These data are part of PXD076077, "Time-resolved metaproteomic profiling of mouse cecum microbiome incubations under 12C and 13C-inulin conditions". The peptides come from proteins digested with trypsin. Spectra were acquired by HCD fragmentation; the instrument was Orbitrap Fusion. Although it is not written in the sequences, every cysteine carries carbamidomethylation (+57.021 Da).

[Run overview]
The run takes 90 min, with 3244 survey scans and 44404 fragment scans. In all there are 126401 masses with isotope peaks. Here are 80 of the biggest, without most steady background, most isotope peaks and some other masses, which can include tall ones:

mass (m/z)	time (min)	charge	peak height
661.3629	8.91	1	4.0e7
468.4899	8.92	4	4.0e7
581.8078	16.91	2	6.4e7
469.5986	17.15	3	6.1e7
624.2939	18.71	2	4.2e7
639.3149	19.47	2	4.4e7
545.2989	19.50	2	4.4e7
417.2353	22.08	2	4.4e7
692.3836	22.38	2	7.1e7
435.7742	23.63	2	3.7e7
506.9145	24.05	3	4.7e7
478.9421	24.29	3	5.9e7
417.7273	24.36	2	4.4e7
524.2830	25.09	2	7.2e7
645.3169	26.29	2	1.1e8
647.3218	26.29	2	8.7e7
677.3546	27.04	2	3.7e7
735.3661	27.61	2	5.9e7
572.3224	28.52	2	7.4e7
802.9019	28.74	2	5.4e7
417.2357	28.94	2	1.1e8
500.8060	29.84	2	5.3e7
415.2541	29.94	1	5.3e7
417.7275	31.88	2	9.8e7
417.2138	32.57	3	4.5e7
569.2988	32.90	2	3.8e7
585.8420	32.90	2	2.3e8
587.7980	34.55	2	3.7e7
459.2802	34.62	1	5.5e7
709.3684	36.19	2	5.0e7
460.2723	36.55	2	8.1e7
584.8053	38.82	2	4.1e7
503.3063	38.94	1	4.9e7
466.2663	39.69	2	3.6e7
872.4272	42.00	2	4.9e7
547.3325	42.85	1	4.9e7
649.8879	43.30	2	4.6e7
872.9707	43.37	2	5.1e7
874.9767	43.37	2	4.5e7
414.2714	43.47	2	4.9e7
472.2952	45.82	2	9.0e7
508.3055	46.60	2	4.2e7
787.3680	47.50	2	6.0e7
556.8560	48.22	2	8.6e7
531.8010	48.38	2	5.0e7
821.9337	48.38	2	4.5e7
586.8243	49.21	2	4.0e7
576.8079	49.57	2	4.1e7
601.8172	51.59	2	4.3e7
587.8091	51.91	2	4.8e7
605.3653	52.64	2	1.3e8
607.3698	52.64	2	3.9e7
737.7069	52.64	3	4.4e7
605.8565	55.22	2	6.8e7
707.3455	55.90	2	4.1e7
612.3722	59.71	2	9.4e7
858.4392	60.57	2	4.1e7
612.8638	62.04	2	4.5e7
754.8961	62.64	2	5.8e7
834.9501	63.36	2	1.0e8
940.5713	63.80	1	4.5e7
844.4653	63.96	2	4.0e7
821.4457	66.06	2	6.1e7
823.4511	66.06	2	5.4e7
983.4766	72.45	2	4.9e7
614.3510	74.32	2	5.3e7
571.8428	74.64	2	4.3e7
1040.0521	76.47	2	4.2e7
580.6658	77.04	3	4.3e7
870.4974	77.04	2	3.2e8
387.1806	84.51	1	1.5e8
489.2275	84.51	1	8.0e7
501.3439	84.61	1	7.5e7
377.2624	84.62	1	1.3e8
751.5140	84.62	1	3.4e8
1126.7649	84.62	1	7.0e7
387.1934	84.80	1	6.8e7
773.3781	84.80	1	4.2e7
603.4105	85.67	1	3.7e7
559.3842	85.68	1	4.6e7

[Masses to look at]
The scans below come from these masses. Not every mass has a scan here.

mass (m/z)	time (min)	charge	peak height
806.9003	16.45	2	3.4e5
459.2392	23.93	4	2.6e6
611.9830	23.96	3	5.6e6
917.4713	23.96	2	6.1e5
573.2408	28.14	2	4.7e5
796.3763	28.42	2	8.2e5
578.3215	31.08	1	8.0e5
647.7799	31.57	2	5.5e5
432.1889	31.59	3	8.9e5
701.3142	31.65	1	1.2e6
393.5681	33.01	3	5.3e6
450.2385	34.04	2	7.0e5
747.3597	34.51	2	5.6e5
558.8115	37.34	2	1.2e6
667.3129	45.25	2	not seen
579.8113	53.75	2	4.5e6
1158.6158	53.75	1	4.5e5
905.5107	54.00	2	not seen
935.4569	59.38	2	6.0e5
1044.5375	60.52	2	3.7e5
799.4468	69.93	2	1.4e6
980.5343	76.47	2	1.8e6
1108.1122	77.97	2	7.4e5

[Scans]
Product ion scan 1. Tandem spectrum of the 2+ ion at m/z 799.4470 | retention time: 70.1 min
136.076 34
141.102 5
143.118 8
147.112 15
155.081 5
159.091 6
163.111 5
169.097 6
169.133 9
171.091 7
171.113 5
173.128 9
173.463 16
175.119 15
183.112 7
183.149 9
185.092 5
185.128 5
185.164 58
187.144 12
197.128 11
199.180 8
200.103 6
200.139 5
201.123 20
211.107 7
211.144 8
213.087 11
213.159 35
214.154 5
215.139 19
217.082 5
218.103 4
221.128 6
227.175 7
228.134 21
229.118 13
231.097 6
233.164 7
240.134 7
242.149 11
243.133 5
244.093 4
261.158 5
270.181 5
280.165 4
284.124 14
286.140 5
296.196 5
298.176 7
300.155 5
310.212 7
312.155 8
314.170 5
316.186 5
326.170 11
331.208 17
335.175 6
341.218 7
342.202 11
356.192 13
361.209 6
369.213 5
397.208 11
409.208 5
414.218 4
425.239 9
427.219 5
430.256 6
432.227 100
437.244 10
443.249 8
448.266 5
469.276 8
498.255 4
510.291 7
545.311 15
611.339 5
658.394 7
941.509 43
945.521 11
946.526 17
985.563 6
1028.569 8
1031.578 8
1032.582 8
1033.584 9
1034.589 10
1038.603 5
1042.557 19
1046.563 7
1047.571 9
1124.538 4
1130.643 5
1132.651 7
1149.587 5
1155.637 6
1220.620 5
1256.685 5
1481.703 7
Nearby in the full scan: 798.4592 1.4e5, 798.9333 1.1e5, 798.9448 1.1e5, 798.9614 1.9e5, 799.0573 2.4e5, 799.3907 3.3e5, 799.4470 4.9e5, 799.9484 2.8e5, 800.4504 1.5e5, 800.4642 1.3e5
Possible peptides:
#1 LVETLTPADILPGMK - 99%
Explained peaks:
| m/z | ion |
|---|---|
| 147.112 | y1 |
| 185.164 | a2 |
| 213.159 | b2 |
| 284.124 | int PAD |
| 298.176 | int TLT-H2O |
| 300.155 | int ADI |
| 316.186 | int TLT |
| 335.175 | y3 |
| 342.202 | b3 |
| 397.208 | int PADI |
| 414.218 | y8-NH3++ |
| 425.239 | b4-H2O |
| 432.227 | y4 |
| 443.249 | b4 |
| 510.291 | int PADIL |
| 545.311 | y5 |
| 658.394 | y6 |
| 941.509 | y9 |
| 1042.557 | y10 |
| 1155.637 | y11 |
| 1256.685 | y12 |

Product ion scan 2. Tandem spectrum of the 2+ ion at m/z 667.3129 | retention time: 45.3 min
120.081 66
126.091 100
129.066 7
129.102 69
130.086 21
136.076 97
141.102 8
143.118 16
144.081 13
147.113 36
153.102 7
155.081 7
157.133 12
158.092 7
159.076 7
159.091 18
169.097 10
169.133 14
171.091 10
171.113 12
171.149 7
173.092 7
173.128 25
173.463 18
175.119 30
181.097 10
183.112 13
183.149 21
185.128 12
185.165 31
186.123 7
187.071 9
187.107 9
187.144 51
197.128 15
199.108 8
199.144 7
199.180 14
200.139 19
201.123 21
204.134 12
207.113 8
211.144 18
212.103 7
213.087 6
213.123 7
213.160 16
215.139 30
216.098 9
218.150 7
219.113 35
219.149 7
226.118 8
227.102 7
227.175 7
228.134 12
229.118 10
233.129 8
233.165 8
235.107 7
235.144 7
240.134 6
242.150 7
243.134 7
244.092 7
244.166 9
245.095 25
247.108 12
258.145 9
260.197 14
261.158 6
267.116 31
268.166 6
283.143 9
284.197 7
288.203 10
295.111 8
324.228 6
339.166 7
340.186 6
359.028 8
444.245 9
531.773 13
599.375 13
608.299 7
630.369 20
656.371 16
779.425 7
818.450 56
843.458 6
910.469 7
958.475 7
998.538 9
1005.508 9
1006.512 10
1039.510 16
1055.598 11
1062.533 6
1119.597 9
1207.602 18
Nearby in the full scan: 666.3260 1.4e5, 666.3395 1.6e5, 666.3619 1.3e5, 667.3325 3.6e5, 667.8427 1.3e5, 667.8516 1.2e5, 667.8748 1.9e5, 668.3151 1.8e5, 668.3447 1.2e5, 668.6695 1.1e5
Possible peptides:
#1 YMEMAEGYVIK - 85%
Explained peaks:
| m/z | ion |
|---|---|
| 129.102 | y1-H2O |
| 130.086 | y1-NH3 |
| 136.076 | Imm-Y |
| 147.113 | y1 |
| 260.197 | y2 |
| 267.116 | a2 |
| 295.111 | b2 |
| 779.425 | y7 |
| 910.469 | y8 |
| 1039.510 | y9 |

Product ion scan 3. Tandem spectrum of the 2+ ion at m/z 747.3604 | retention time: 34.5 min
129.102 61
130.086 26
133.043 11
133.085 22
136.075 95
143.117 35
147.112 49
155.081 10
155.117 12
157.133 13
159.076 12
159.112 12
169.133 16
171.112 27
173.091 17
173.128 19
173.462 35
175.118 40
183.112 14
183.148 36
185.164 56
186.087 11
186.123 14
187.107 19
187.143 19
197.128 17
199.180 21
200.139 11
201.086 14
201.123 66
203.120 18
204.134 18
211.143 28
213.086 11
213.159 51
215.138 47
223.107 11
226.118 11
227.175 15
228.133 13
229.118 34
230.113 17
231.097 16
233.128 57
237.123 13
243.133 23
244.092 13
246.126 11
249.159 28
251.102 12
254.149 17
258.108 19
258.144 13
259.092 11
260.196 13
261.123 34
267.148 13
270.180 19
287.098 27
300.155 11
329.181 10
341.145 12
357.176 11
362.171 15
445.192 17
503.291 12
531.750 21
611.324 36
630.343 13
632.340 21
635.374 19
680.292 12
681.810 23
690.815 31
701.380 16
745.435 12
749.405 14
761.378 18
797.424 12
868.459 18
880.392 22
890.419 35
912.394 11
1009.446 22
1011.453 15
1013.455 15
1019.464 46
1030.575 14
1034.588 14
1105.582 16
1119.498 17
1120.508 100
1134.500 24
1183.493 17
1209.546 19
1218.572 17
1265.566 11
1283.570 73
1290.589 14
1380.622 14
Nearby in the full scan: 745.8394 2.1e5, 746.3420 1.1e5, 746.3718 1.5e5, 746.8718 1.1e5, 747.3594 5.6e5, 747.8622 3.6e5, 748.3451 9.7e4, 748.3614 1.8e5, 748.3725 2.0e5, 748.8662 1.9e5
Possible peptides:
#1 LPYTEEEEQLSR - 99%
Explained peaks:
| m/z | ion |
|---|---|
| 136.075 | Imm-Y |
| 175.118 | y1 |
| 183.148 | a2 |
| 211.143 | b2 |
| 329.181 | int QLS |
| 362.171 | int PYT |
| 503.291 | y4 |
| 632.340 | y5 |
| 681.810 | y11-H2O++ |
| 690.815 | y11++ |
| 761.378 | y6 |
| 890.419 | y7 |
| 1019.464 | y8 |
| 1120.508 | y9 |
| 1265.566 | y10-H2O |
| 1283.570 | y10 |
| 1380.622 | y11 |

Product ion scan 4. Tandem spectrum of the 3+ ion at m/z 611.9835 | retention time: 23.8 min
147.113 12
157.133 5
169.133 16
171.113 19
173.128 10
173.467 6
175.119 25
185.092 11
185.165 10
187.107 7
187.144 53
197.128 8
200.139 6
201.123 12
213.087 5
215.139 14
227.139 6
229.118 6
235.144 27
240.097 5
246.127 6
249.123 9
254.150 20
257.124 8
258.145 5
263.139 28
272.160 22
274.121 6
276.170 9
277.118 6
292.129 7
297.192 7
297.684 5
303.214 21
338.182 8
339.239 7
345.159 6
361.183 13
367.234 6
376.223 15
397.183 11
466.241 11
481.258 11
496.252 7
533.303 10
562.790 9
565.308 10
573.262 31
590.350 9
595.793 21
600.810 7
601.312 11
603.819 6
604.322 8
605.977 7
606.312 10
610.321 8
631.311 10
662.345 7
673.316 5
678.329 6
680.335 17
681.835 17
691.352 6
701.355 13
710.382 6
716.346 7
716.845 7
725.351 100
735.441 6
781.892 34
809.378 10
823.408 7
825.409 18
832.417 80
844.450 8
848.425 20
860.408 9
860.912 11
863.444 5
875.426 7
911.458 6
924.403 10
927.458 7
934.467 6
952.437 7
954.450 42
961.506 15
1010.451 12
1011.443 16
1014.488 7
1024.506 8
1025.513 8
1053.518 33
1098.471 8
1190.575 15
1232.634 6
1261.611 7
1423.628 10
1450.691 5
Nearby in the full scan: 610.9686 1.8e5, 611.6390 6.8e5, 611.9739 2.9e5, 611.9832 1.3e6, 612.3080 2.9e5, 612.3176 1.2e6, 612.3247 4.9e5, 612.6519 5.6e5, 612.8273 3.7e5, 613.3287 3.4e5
Possible peptides:
#1 GITISTAHVEYETEKR - 99%
Explained peaks:
| m/z | ion |
|---|---|
| 171.113 | b2 |
| 173.128 | int IS-CO |
| 175.119 | y1 |
| 187.144 | int IT-CO |
| 197.128 | int IT-H2O |
| 201.123 | int IS |
| 215.139 | int IT |
| 229.118 | int VE |
| 254.150 | b3-H2O |
| 258.145 | int EK |
| 272.160 | b3 |
| 303.214 | y2 |
| 367.234 | b4-H2O |
| 397.183 | int STAH |
| 533.303 | y4 |
| 595.793 | y9++ |
| 605.977 | p-H2O+++ |
| 606.312 | p-NH3+++ |
| 631.311 | y10++ |
| 662.345 | y5 |
| 673.316 | y11-NH3++ |
| 681.835 | y11++ |
| 716.346 | y12-H2O++ |
| 716.845 | y12-H2O++ M+1 |
| 725.351 | y12++ |
| 781.892 | y13++ |
| 823.408 | y14-H2O++ |
| 825.409 | y6 |
| 832.417 | y14++ |
| 954.450 | y7 |
| 1053.518 | y8 |
| 1190.575 | y9 |
| 1261.611 | y10 |

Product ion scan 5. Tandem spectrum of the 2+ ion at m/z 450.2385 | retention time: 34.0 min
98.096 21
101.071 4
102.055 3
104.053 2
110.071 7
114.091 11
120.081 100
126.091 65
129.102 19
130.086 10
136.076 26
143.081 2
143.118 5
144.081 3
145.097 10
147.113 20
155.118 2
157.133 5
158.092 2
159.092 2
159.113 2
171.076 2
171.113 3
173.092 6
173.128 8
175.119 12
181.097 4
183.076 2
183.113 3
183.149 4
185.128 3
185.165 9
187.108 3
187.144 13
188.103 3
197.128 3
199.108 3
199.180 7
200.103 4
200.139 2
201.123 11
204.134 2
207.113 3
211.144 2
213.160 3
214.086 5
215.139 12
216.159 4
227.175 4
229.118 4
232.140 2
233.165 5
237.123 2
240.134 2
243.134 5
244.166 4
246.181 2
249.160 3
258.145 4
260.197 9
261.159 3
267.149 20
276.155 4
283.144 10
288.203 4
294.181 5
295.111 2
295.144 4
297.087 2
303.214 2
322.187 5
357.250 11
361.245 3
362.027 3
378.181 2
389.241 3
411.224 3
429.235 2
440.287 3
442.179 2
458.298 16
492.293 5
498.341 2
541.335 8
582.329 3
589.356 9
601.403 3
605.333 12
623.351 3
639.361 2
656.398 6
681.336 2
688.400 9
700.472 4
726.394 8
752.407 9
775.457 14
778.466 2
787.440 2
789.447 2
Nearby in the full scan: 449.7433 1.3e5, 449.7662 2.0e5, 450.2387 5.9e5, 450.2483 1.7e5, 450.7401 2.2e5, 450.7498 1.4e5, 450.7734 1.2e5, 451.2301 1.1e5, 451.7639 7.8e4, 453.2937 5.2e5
Possible peptides:
#1 FFM[+15.9949]PTLK - 99%
Explained peaks:
| m/z | ion |
|---|---|
| 104.053 | Imm-M |
| 120.081 | Imm-F |
| 129.102 | y1-H2O |
| 130.086 | y1-NH3 |
| 147.113 | y1 |
| 260.197 | y2 |
| 267.149 | a2 |
| 295.144 | b2 |
| 361.245 | y3 |
| 378.181 | b3-CH4SO |
| 440.287 | y4-H2O |
| 442.179 | b3 |
| 458.298 | y4 |
| 541.335 | y5-CH4SO |
| 605.333 | y5 |
| 688.400 | y6-CH4SO |
| 752.407 | y6 |

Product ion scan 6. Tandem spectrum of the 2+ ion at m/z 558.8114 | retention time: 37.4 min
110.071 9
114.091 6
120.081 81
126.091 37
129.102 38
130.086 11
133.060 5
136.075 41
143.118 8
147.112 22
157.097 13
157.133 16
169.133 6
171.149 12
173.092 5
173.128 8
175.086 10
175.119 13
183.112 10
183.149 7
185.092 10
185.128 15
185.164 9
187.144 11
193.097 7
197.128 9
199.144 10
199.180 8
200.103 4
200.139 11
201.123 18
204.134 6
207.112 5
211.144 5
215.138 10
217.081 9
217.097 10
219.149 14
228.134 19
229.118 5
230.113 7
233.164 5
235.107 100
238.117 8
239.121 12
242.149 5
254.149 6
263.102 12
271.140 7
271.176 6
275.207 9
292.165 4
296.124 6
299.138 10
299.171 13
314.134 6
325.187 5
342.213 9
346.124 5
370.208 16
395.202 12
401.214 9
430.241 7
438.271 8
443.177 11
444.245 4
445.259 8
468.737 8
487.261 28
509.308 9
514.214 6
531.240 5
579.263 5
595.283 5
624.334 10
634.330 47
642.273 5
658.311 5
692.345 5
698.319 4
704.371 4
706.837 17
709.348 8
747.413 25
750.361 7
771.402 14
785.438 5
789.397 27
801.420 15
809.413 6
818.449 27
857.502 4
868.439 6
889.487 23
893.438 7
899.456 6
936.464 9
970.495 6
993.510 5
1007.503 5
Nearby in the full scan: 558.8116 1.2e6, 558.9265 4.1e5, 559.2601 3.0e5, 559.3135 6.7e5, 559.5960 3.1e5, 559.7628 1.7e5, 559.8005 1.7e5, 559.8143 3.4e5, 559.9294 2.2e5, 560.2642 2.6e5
Possible peptides:
#1 AGVAAIFGPGTR - 99%
Explained peaks:
| m/z | ion |
|---|---|
| 120.081 | Imm-F |
| 175.119 | y1 |
| 200.139 | a3 |
| 228.134 | b3 |
| 242.149 | int VAA |
| 271.176 | a4 |
| 299.171 | b4 |
| 342.213 | a5 |
| 370.208 | b5 |
| 401.214 | y8-NH3++ |
| 430.241 | y4 |
| 487.261 | y5 |
| 634.330 | y6 |
| 747.413 | y7 |
| 801.420 | y8-NH3 |
| 818.449 | y8 |
| 889.487 | y9 |
Further peaks fit a co-eluting peptide: DFPSEEAQFDAYKK, charge 3, m/z 558.93; its peaks: y1 147.112, b2 263.102, y2 275.207, y3 438.271, y4 509.308, y5 624.334, y6 771.402, y7 899.456, y8 970.495

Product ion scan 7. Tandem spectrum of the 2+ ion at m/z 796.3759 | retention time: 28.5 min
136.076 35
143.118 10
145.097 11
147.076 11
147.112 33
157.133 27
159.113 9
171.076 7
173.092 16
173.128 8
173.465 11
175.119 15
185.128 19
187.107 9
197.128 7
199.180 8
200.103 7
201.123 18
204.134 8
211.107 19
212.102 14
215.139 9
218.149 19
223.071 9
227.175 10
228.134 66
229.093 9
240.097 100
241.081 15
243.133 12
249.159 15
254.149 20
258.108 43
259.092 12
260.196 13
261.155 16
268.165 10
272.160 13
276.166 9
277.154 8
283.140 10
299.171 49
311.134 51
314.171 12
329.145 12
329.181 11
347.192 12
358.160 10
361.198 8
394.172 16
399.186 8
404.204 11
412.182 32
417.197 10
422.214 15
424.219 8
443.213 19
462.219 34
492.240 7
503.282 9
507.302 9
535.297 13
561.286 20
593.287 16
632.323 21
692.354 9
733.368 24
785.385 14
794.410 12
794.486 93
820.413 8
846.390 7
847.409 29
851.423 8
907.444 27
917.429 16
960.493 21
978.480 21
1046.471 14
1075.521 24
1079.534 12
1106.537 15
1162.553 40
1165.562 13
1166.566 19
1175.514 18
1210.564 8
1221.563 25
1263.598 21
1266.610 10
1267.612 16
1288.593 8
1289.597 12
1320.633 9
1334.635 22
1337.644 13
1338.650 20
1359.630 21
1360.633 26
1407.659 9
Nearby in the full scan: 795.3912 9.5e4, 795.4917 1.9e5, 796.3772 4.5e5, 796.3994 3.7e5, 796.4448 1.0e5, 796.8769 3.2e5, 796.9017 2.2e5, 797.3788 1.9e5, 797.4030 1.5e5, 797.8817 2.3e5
Possible peptides:
#1 EQATSDLNTAVDEAK - 99%
Explained peaks:
| m/z | ion |
|---|---|
| 147.112 | y1 |
| 201.123 | y2-NH3 |
| 218.149 | y2 |
| 240.097 | b2-H2O |
| 241.081 | b2-NH3 |
| 254.149 | int TAV-H2O |
| 258.108 | b2 |
| 272.160 | int TAV |
| 311.134 | b3-H2O |
| 329.145 | b3 |
| 329.181 | y3-H2O |
| 347.192 | y3 |
| 412.182 | b4-H2O |
| 417.197 | int TSDL |
| 462.219 | y4 |
| 561.286 | y5 |
| 632.323 | y6 |
| 733.368 | y7 |
| 847.409 | y8 |
| 960.493 | y9 |
| 1075.521 | y10 |
| 1162.553 | y11 |
| 1263.598 | y12 |
| 1334.635 | y13 |

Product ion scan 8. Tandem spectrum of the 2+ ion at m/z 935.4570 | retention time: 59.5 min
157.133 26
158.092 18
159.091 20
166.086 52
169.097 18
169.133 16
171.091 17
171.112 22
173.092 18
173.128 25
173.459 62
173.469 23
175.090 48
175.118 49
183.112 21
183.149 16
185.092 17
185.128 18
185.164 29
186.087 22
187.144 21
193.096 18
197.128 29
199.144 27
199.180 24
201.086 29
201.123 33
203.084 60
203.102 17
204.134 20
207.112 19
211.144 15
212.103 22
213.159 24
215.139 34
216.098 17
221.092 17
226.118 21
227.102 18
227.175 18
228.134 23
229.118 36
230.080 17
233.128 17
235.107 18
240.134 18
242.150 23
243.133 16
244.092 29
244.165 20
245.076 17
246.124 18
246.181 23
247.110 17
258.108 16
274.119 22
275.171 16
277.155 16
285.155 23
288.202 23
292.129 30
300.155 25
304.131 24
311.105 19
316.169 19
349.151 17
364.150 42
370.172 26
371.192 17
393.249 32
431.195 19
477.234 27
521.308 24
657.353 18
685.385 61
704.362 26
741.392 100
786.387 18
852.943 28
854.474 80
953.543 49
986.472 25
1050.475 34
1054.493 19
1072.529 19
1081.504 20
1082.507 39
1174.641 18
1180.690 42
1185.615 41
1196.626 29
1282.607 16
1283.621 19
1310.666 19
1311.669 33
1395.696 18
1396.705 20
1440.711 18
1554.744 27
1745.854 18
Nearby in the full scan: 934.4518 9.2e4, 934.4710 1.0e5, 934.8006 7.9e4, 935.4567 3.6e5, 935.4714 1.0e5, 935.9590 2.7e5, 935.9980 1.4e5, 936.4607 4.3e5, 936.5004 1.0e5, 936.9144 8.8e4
Possible peptides:
#1 MALDENNEVIGYQFVK - 99%
Explained peaks:
| m/z | ion |
|---|---|
| 175.090 | a2 |
| 203.084 | b2 |
| 246.181 | y2 |
| 300.155 | int ALD |
| 316.169 | b3 |
| 349.151 | int GYQ |
| 393.249 | y3 |
| 431.195 | b4 |
| 521.308 | y4 |
| 741.392 | y6 |
| 854.474 | y7 |
| 953.543 | y8 |
| 1196.626 | y10 |
| 1310.666 | y11 |
| 1554.744 | y13 |

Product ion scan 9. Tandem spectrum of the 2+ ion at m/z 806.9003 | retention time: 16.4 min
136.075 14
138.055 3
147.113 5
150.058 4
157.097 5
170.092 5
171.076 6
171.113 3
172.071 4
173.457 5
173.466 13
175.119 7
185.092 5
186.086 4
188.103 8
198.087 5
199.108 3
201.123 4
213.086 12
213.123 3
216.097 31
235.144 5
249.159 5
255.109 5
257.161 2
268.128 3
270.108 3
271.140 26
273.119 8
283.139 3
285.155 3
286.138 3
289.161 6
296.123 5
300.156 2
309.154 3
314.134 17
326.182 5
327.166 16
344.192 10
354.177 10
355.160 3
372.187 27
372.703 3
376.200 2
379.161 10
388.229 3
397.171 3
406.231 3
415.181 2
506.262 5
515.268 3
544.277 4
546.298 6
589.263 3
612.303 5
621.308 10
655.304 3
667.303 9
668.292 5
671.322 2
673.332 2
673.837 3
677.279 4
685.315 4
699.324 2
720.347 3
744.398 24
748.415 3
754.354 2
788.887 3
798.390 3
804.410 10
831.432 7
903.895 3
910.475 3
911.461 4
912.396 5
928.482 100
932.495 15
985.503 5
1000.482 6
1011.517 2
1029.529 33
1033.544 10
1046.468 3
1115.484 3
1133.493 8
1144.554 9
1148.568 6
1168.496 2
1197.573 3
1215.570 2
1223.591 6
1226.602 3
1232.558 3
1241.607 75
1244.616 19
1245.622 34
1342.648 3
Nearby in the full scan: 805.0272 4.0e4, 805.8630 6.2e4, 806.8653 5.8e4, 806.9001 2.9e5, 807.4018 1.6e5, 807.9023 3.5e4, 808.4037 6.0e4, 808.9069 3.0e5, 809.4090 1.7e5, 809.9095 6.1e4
Possible peptides:
#1 VGNTPDTPSPTGTVNR - 99%
Explained peaks:
| m/z | ion |
|---|---|
| 157.097 | b2 |
| 171.113 | int TP-CO |
| 172.071 | int GN |
| 175.119 | y1 |
| 185.092 | int PS |
| 188.103 | int NT-CO |
| 198.087 | int NT-H2O |
| 199.108 | int TP |
| 201.123 | int TV |
| 213.086 | int PD |
| 216.097 | int NT |
| 255.109 | int GNT-H2O |
| 268.128 | int TPS-H2O |
| 271.140 | b3 |
| 273.119 | int GNT |
| 286.138 | int TPS |
| 289.161 | y2 |
| 296.123 | int TPD-H2O |
| 314.134 | int TPD |
| 344.192 | a4 |
| 354.177 | b4-H2O |
| 355.160 | b4-NH3 |
| 372.187 | b4 |
| 388.229 | y3 |
| 415.181 | int TPDT |
| 506.262 | y10-H2O++ |
| 515.268 | y10++ |
| 546.298 | y5 |
| 612.303 | y12-H2O++ |
| 621.308 | y12++ |
| 667.303 | b7-H2O |
| 668.292 | b7-NH3 |
| 685.315 | b7 |
| 720.347 | y14-NH3++ |
| 744.398 | y7 |
| 798.390 | p-NH3++ |
| 831.432 | y8 |
| 910.475 | y9-H2O |
| 911.461 | y9-NH3 |
| 928.482 | y9 |
| 1011.517 | y10-H2O |
| 1029.529 | y10 |
| 1144.554 | y11 |
| 1223.591 | y12-H2O |
| 1241.607 | y12 |
| 1342.648 | y13 |

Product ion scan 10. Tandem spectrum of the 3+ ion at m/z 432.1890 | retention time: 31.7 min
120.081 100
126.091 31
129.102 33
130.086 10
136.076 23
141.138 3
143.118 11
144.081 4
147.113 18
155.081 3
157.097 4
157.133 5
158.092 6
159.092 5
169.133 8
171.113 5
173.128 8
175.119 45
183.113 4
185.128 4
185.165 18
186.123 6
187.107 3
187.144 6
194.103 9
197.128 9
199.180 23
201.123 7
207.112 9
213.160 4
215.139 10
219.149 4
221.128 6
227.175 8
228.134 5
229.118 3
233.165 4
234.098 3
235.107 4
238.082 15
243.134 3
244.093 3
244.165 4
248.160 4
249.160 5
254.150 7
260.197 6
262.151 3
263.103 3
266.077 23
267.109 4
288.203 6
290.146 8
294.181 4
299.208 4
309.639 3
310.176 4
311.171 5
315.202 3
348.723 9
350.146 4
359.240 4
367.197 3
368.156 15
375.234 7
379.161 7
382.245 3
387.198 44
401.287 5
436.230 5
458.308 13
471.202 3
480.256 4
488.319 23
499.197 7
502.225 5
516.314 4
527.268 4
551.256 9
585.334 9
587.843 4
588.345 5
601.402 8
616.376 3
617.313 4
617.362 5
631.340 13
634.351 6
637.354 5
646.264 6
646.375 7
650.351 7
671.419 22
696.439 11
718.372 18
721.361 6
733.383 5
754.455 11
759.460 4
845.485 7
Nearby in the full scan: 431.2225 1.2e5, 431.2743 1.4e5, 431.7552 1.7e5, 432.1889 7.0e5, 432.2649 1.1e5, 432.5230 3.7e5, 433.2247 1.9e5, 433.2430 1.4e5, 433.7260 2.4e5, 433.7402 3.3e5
Possible peptides:
#1 TEHMFFDPDR - 99%
Explained peaks:
| m/z | ion |
|---|---|
| 120.081 | Imm-F |
| 158.092 | y1-NH3 |
| 175.119 | y1 |
| 194.103 | y3++ |
| 290.146 | y2 |
| 350.146 | b3-H2O |
| 368.156 | b3 |
| 387.198 | y3 |
| 471.202 | a4 |
| 499.197 | b4 |
| 502.225 | y4 |
| 646.264 | b5 |

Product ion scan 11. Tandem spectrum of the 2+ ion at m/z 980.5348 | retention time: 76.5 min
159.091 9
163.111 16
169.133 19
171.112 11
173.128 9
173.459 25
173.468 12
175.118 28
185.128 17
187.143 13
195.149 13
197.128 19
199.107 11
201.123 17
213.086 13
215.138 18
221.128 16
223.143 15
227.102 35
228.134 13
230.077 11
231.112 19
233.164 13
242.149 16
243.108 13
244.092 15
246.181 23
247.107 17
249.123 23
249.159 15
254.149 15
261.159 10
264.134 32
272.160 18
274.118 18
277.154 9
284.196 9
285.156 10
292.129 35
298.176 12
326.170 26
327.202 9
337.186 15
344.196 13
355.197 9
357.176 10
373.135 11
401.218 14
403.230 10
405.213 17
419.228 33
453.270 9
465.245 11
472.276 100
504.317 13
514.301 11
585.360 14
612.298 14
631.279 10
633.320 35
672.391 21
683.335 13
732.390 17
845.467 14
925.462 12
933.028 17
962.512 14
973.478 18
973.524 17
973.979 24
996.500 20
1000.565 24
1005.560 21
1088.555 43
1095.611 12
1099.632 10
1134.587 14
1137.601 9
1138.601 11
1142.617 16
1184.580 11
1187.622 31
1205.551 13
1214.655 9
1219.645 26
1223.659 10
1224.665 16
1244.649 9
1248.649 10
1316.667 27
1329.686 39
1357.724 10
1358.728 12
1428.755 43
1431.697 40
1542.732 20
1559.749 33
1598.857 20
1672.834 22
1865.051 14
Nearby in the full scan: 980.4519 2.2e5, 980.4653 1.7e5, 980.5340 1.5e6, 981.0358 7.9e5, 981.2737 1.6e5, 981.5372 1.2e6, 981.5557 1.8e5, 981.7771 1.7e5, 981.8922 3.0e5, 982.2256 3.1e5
Possible peptides:
#1 FTIGIVDDVTNLSLPEVK - 99%
Explained peaks:
| m/z | ion |
|---|---|
| 221.128 | a2 |
| 231.112 | b2-H2O |
| 246.181 | y2 |
| 249.123 | b2 |
| 254.149 | int TIG-H2O |
| 272.160 | int TIG |
| 284.196 | int IGI |
| 298.176 | int SLP |
| 326.170 | int PEV |
| 344.196 | b3-H2O |
| 401.218 | b4-H2O |
| 419.228 | b4 |
| 472.276 | y4 |
| 514.301 | b5-H2O |
| 585.360 | y5 |
| 672.391 | y6 |
| 1000.565 | y9 |
| 1099.632 | y10 |
| 1214.655 | y11 |
| 1329.686 | y12 |
| 1428.755 | y13 |
| 1598.857 | y15 |

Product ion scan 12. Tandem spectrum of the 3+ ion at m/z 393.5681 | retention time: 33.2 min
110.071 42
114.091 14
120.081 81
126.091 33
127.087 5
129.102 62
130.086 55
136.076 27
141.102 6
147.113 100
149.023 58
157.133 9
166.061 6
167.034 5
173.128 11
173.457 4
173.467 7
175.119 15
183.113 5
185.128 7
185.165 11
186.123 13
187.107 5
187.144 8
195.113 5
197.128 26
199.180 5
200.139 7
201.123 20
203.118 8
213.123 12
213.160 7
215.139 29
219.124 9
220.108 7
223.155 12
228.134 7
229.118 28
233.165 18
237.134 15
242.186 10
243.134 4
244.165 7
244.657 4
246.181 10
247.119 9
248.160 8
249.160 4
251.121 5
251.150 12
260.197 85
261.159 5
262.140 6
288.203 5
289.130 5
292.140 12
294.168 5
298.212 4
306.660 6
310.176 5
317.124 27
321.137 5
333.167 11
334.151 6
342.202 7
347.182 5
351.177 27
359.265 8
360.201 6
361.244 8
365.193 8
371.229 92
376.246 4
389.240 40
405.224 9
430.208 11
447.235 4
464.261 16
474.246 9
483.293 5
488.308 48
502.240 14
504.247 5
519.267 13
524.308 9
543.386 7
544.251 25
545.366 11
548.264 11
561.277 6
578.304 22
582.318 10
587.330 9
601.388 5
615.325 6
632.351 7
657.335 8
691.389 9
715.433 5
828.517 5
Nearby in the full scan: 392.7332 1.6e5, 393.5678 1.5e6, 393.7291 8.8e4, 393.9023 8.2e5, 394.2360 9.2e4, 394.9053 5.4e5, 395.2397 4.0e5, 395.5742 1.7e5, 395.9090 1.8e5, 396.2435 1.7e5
Possible peptides:
#1 NVHINIVEIK - 99%
Explained peaks:
| m/z | ion |
|---|---|
| 110.071 | Imm-H |
| 129.102 | y1-H2O |
| 130.086 | y1-NH3 |
| 147.113 | y1 |
| 186.123 | a2 |
| 242.186 | y2-H2O |
| 244.657 | y4++ |
| 260.197 | y2 |
| 333.167 | b3-H2O |
| 334.151 | b3-NH3 |
| 342.202 | int IVE |
| 351.177 | b3 |
| 365.193 | int HIN |
| 371.229 | y3-H2O |
| 389.240 | y3 |
| 447.235 | b4-NH3 |
| 464.261 | b4 |
| 483.293 | y8++ |
| 488.308 | y4 |
| 524.308 | y9-NH3++ |
| 561.277 | b5-NH3 |
| 578.304 | b5 |
| 601.388 | y5 |
| 691.389 | b6 |
| 715.433 | y6 |
| 828.517 | y7 |

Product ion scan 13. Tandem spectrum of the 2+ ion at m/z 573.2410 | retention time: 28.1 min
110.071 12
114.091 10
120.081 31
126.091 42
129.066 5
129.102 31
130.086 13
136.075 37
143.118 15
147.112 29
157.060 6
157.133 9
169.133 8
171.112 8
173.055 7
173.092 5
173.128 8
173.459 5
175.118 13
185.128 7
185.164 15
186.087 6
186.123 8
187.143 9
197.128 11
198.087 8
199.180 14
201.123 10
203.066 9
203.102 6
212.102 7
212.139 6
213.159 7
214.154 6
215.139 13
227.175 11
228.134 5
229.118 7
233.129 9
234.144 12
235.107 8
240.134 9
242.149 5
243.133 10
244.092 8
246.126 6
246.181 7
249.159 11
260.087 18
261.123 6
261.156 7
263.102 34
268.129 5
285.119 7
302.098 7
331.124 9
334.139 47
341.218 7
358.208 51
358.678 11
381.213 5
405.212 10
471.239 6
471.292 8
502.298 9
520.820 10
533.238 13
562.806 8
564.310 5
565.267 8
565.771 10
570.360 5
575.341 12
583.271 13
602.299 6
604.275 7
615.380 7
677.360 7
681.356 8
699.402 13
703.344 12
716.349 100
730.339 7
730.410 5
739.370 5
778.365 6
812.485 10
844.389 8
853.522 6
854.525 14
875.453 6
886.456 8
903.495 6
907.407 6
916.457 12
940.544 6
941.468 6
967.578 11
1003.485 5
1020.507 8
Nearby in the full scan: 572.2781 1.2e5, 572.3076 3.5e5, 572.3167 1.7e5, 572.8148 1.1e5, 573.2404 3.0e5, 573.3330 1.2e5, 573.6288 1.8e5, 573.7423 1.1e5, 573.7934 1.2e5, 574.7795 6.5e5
Possible peptides:
#1 DGENFSDFSK - 90%
Explained peaks:
| m/z | ion |
|---|---|
| 120.081 | Imm-F |
| 129.102 | y1-H2O |
| 130.086 | y1-NH3 |
| 147.112 | y1 |
| 173.055 | b2 |
| 234.144 | y2 |
| 302.098 | b3 |
| 381.213 | y3 |
| 583.271 | y5 |
| 730.339 | y6 |
| 844.389 | y7 |

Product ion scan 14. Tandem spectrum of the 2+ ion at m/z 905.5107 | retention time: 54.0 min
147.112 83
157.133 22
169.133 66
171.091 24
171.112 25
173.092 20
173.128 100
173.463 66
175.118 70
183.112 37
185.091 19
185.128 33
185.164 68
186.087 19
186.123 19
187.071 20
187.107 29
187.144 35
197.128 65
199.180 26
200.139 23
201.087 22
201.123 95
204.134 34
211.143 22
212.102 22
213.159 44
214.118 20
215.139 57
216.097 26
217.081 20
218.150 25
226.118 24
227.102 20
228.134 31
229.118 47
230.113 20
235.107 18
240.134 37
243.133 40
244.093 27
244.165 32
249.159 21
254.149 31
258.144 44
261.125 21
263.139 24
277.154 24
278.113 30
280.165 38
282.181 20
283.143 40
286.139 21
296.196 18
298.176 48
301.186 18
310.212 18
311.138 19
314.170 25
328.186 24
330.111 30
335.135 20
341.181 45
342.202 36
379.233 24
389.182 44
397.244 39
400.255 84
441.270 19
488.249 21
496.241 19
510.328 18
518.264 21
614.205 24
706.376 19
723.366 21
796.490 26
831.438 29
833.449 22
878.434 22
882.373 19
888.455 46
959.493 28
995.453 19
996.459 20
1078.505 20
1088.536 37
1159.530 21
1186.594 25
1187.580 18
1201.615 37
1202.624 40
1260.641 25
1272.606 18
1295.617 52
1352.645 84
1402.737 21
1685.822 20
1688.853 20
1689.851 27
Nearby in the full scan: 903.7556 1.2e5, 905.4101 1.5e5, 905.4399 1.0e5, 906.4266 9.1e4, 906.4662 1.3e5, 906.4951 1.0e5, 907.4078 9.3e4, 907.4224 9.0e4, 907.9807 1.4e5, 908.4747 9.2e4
Possible peptides:
#1 VIPVTVIEAGPCTVVQK - 90%
Explained peaks:
| m/z | ion |
|---|---|
| 147.112 | y1 |
| 185.164 | a2 |
| 213.159 | b2 |
| 258.144 | y2-NH3 |
| 310.212 | b3 |
| 510.328 | b5 |
| 831.438 | y7 |
| 888.455 | y8 |
| 959.493 | y9 |
| 1088.536 | y10 |
| 1201.615 | y11 |
| 1202.624 | y11 M+1 |

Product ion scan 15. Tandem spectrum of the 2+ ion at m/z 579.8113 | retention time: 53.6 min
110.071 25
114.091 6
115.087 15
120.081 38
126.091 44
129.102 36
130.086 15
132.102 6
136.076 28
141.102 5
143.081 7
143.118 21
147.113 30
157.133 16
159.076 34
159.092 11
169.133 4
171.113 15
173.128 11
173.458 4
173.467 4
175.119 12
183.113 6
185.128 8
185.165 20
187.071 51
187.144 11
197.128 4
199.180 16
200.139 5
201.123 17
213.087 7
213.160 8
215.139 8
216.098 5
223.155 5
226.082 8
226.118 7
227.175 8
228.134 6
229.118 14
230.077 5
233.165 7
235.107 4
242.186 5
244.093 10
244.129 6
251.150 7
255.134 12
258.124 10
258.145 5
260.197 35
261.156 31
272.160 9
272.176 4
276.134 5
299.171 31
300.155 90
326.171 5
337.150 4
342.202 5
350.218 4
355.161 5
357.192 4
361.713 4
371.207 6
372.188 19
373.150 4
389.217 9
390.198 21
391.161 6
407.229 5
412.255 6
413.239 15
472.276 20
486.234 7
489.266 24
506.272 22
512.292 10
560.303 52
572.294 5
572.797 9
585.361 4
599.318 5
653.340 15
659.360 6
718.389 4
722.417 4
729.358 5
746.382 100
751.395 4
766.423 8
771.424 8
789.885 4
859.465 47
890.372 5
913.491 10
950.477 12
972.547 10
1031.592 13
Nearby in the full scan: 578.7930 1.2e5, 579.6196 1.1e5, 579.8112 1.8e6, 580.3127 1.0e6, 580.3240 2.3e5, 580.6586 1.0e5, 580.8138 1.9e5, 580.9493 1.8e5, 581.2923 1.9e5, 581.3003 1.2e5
Possible peptides:
#1 DALLWAVENK - 99%
Explained peaks:
| m/z | ion |
|---|---|
| 129.102 | y1-H2O |
| 130.086 | y1-NH3 |
| 143.118 | int AV-CO |
| 147.113 | y1 |
| 157.133 | int AL-CO |
| 159.076 | a2 |
| 159.092 | Imm-W |
| 171.113 | int AV |
| 185.128 | int AL |
| 187.071 | b2 |
| 199.180 | int LL-CO |
| 201.123 | int VE-CO |
| 216.098 | int EN-CO |
| 226.082 | int EN-H2O |
| 227.175 | int LL |
| 229.118 | int VE |
| 244.093 | int EN |
| 244.129 | y2-NH3 |
| 258.124 | int WA |
| 261.156 | y2 |
| 272.160 | a3 |
| 300.155 | b3 |
| 357.192 | int WAV |
| 371.207 | int LWA |
| 372.188 | y3-H2O |
| 390.198 | y3 |
| 413.239 | b4 |
| 486.234 | int WAVE |
| 489.266 | y4 |
| 560.303 | y5 |
| 599.318 | b5 |
| 729.358 | y6-NH3 |
| 746.382 | y6 |
| 859.465 | y7 |
| 972.547 | y8 |

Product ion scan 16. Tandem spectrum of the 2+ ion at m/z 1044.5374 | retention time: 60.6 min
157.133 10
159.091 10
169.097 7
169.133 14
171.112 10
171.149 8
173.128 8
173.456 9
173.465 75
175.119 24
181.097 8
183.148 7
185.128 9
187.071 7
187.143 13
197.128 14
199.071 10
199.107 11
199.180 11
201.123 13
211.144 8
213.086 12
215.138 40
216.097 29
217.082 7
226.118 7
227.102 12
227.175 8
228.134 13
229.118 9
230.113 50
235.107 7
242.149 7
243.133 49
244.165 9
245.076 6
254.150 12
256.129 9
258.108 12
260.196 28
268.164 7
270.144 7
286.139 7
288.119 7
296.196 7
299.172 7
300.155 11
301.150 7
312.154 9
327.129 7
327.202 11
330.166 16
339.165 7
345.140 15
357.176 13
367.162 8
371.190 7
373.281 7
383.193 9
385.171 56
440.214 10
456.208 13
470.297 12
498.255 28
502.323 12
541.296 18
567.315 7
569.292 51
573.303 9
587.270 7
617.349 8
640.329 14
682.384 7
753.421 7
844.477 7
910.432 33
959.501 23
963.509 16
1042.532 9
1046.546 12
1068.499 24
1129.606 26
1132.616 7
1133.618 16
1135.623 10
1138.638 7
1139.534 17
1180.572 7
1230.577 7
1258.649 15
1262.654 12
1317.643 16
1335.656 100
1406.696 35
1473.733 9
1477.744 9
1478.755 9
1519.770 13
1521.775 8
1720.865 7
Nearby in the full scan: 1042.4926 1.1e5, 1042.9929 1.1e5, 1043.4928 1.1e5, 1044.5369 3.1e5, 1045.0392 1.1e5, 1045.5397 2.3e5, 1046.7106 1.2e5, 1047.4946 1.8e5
Possible peptides:
#1 AIPTGEIAPVAGTPMDFTTAK - 90%
Explained peaks:
| m/z | ion |
|---|---|
| 157.133 | a2 |
| 185.128 | b2 |
| 201.123 | y2-NH3 |
| 228.134 | int VAG |
| 230.113 | int AGT |
| 256.129 | int PTG |
| 268.164 | int APV |
| 288.119 | int TGE |
| 300.155 | int GEI |
| 371.190 | int GEIA |
| 385.171 | int PTGE |
| 498.255 | int PTGEI |
| 541.296 | a6 |
| 567.315 | y5 |
| 569.292 | b6 |
| 682.384 | b7 |
| 753.421 | b8 |
| 910.432 | y8 |
| 1068.499 | y10 |
| 1139.534 | y11 |
| 1317.643 | y13-H2O |
| 1335.656 | y13 |
| 1406.696 | y14 |
| 1519.770 | y15 |
| 1521.775 | b16 |

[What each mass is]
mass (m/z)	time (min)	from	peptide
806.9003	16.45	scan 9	VGNTPDTPSPTGTVNR
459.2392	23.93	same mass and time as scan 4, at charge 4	GITISTAHVEYETEKR
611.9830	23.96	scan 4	GITISTAHVEYETEKR
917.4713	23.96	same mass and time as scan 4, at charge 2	GITISTAHVEYETEKR
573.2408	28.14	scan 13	DGENFSDFSK
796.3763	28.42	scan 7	EQATSDLNTAVDEAK
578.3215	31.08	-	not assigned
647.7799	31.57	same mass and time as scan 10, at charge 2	TEHMFFDPDR
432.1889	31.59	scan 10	TEHMFFDPDR
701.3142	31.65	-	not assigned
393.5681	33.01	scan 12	NVHINIVEIK
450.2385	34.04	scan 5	FFM[+15.9949]PTLK
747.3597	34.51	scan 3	LPYTEEEEQLSR
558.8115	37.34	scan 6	AGVAAIFGPGTR
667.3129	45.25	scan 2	YMEMAEGYVIK
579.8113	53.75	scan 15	DALLWAVENK
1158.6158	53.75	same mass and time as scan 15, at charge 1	DALLWAVENK
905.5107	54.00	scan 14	VIPVTVIEAGPCTVVQK
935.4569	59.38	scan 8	MALDENNEVIGYQFVK
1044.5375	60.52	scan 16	AIPTGEIAPVAGTPMDFTTAK
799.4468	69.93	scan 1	LVETLTPADILPGMK
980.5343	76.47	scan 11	FTIGIVDDVTNLSLPEVK
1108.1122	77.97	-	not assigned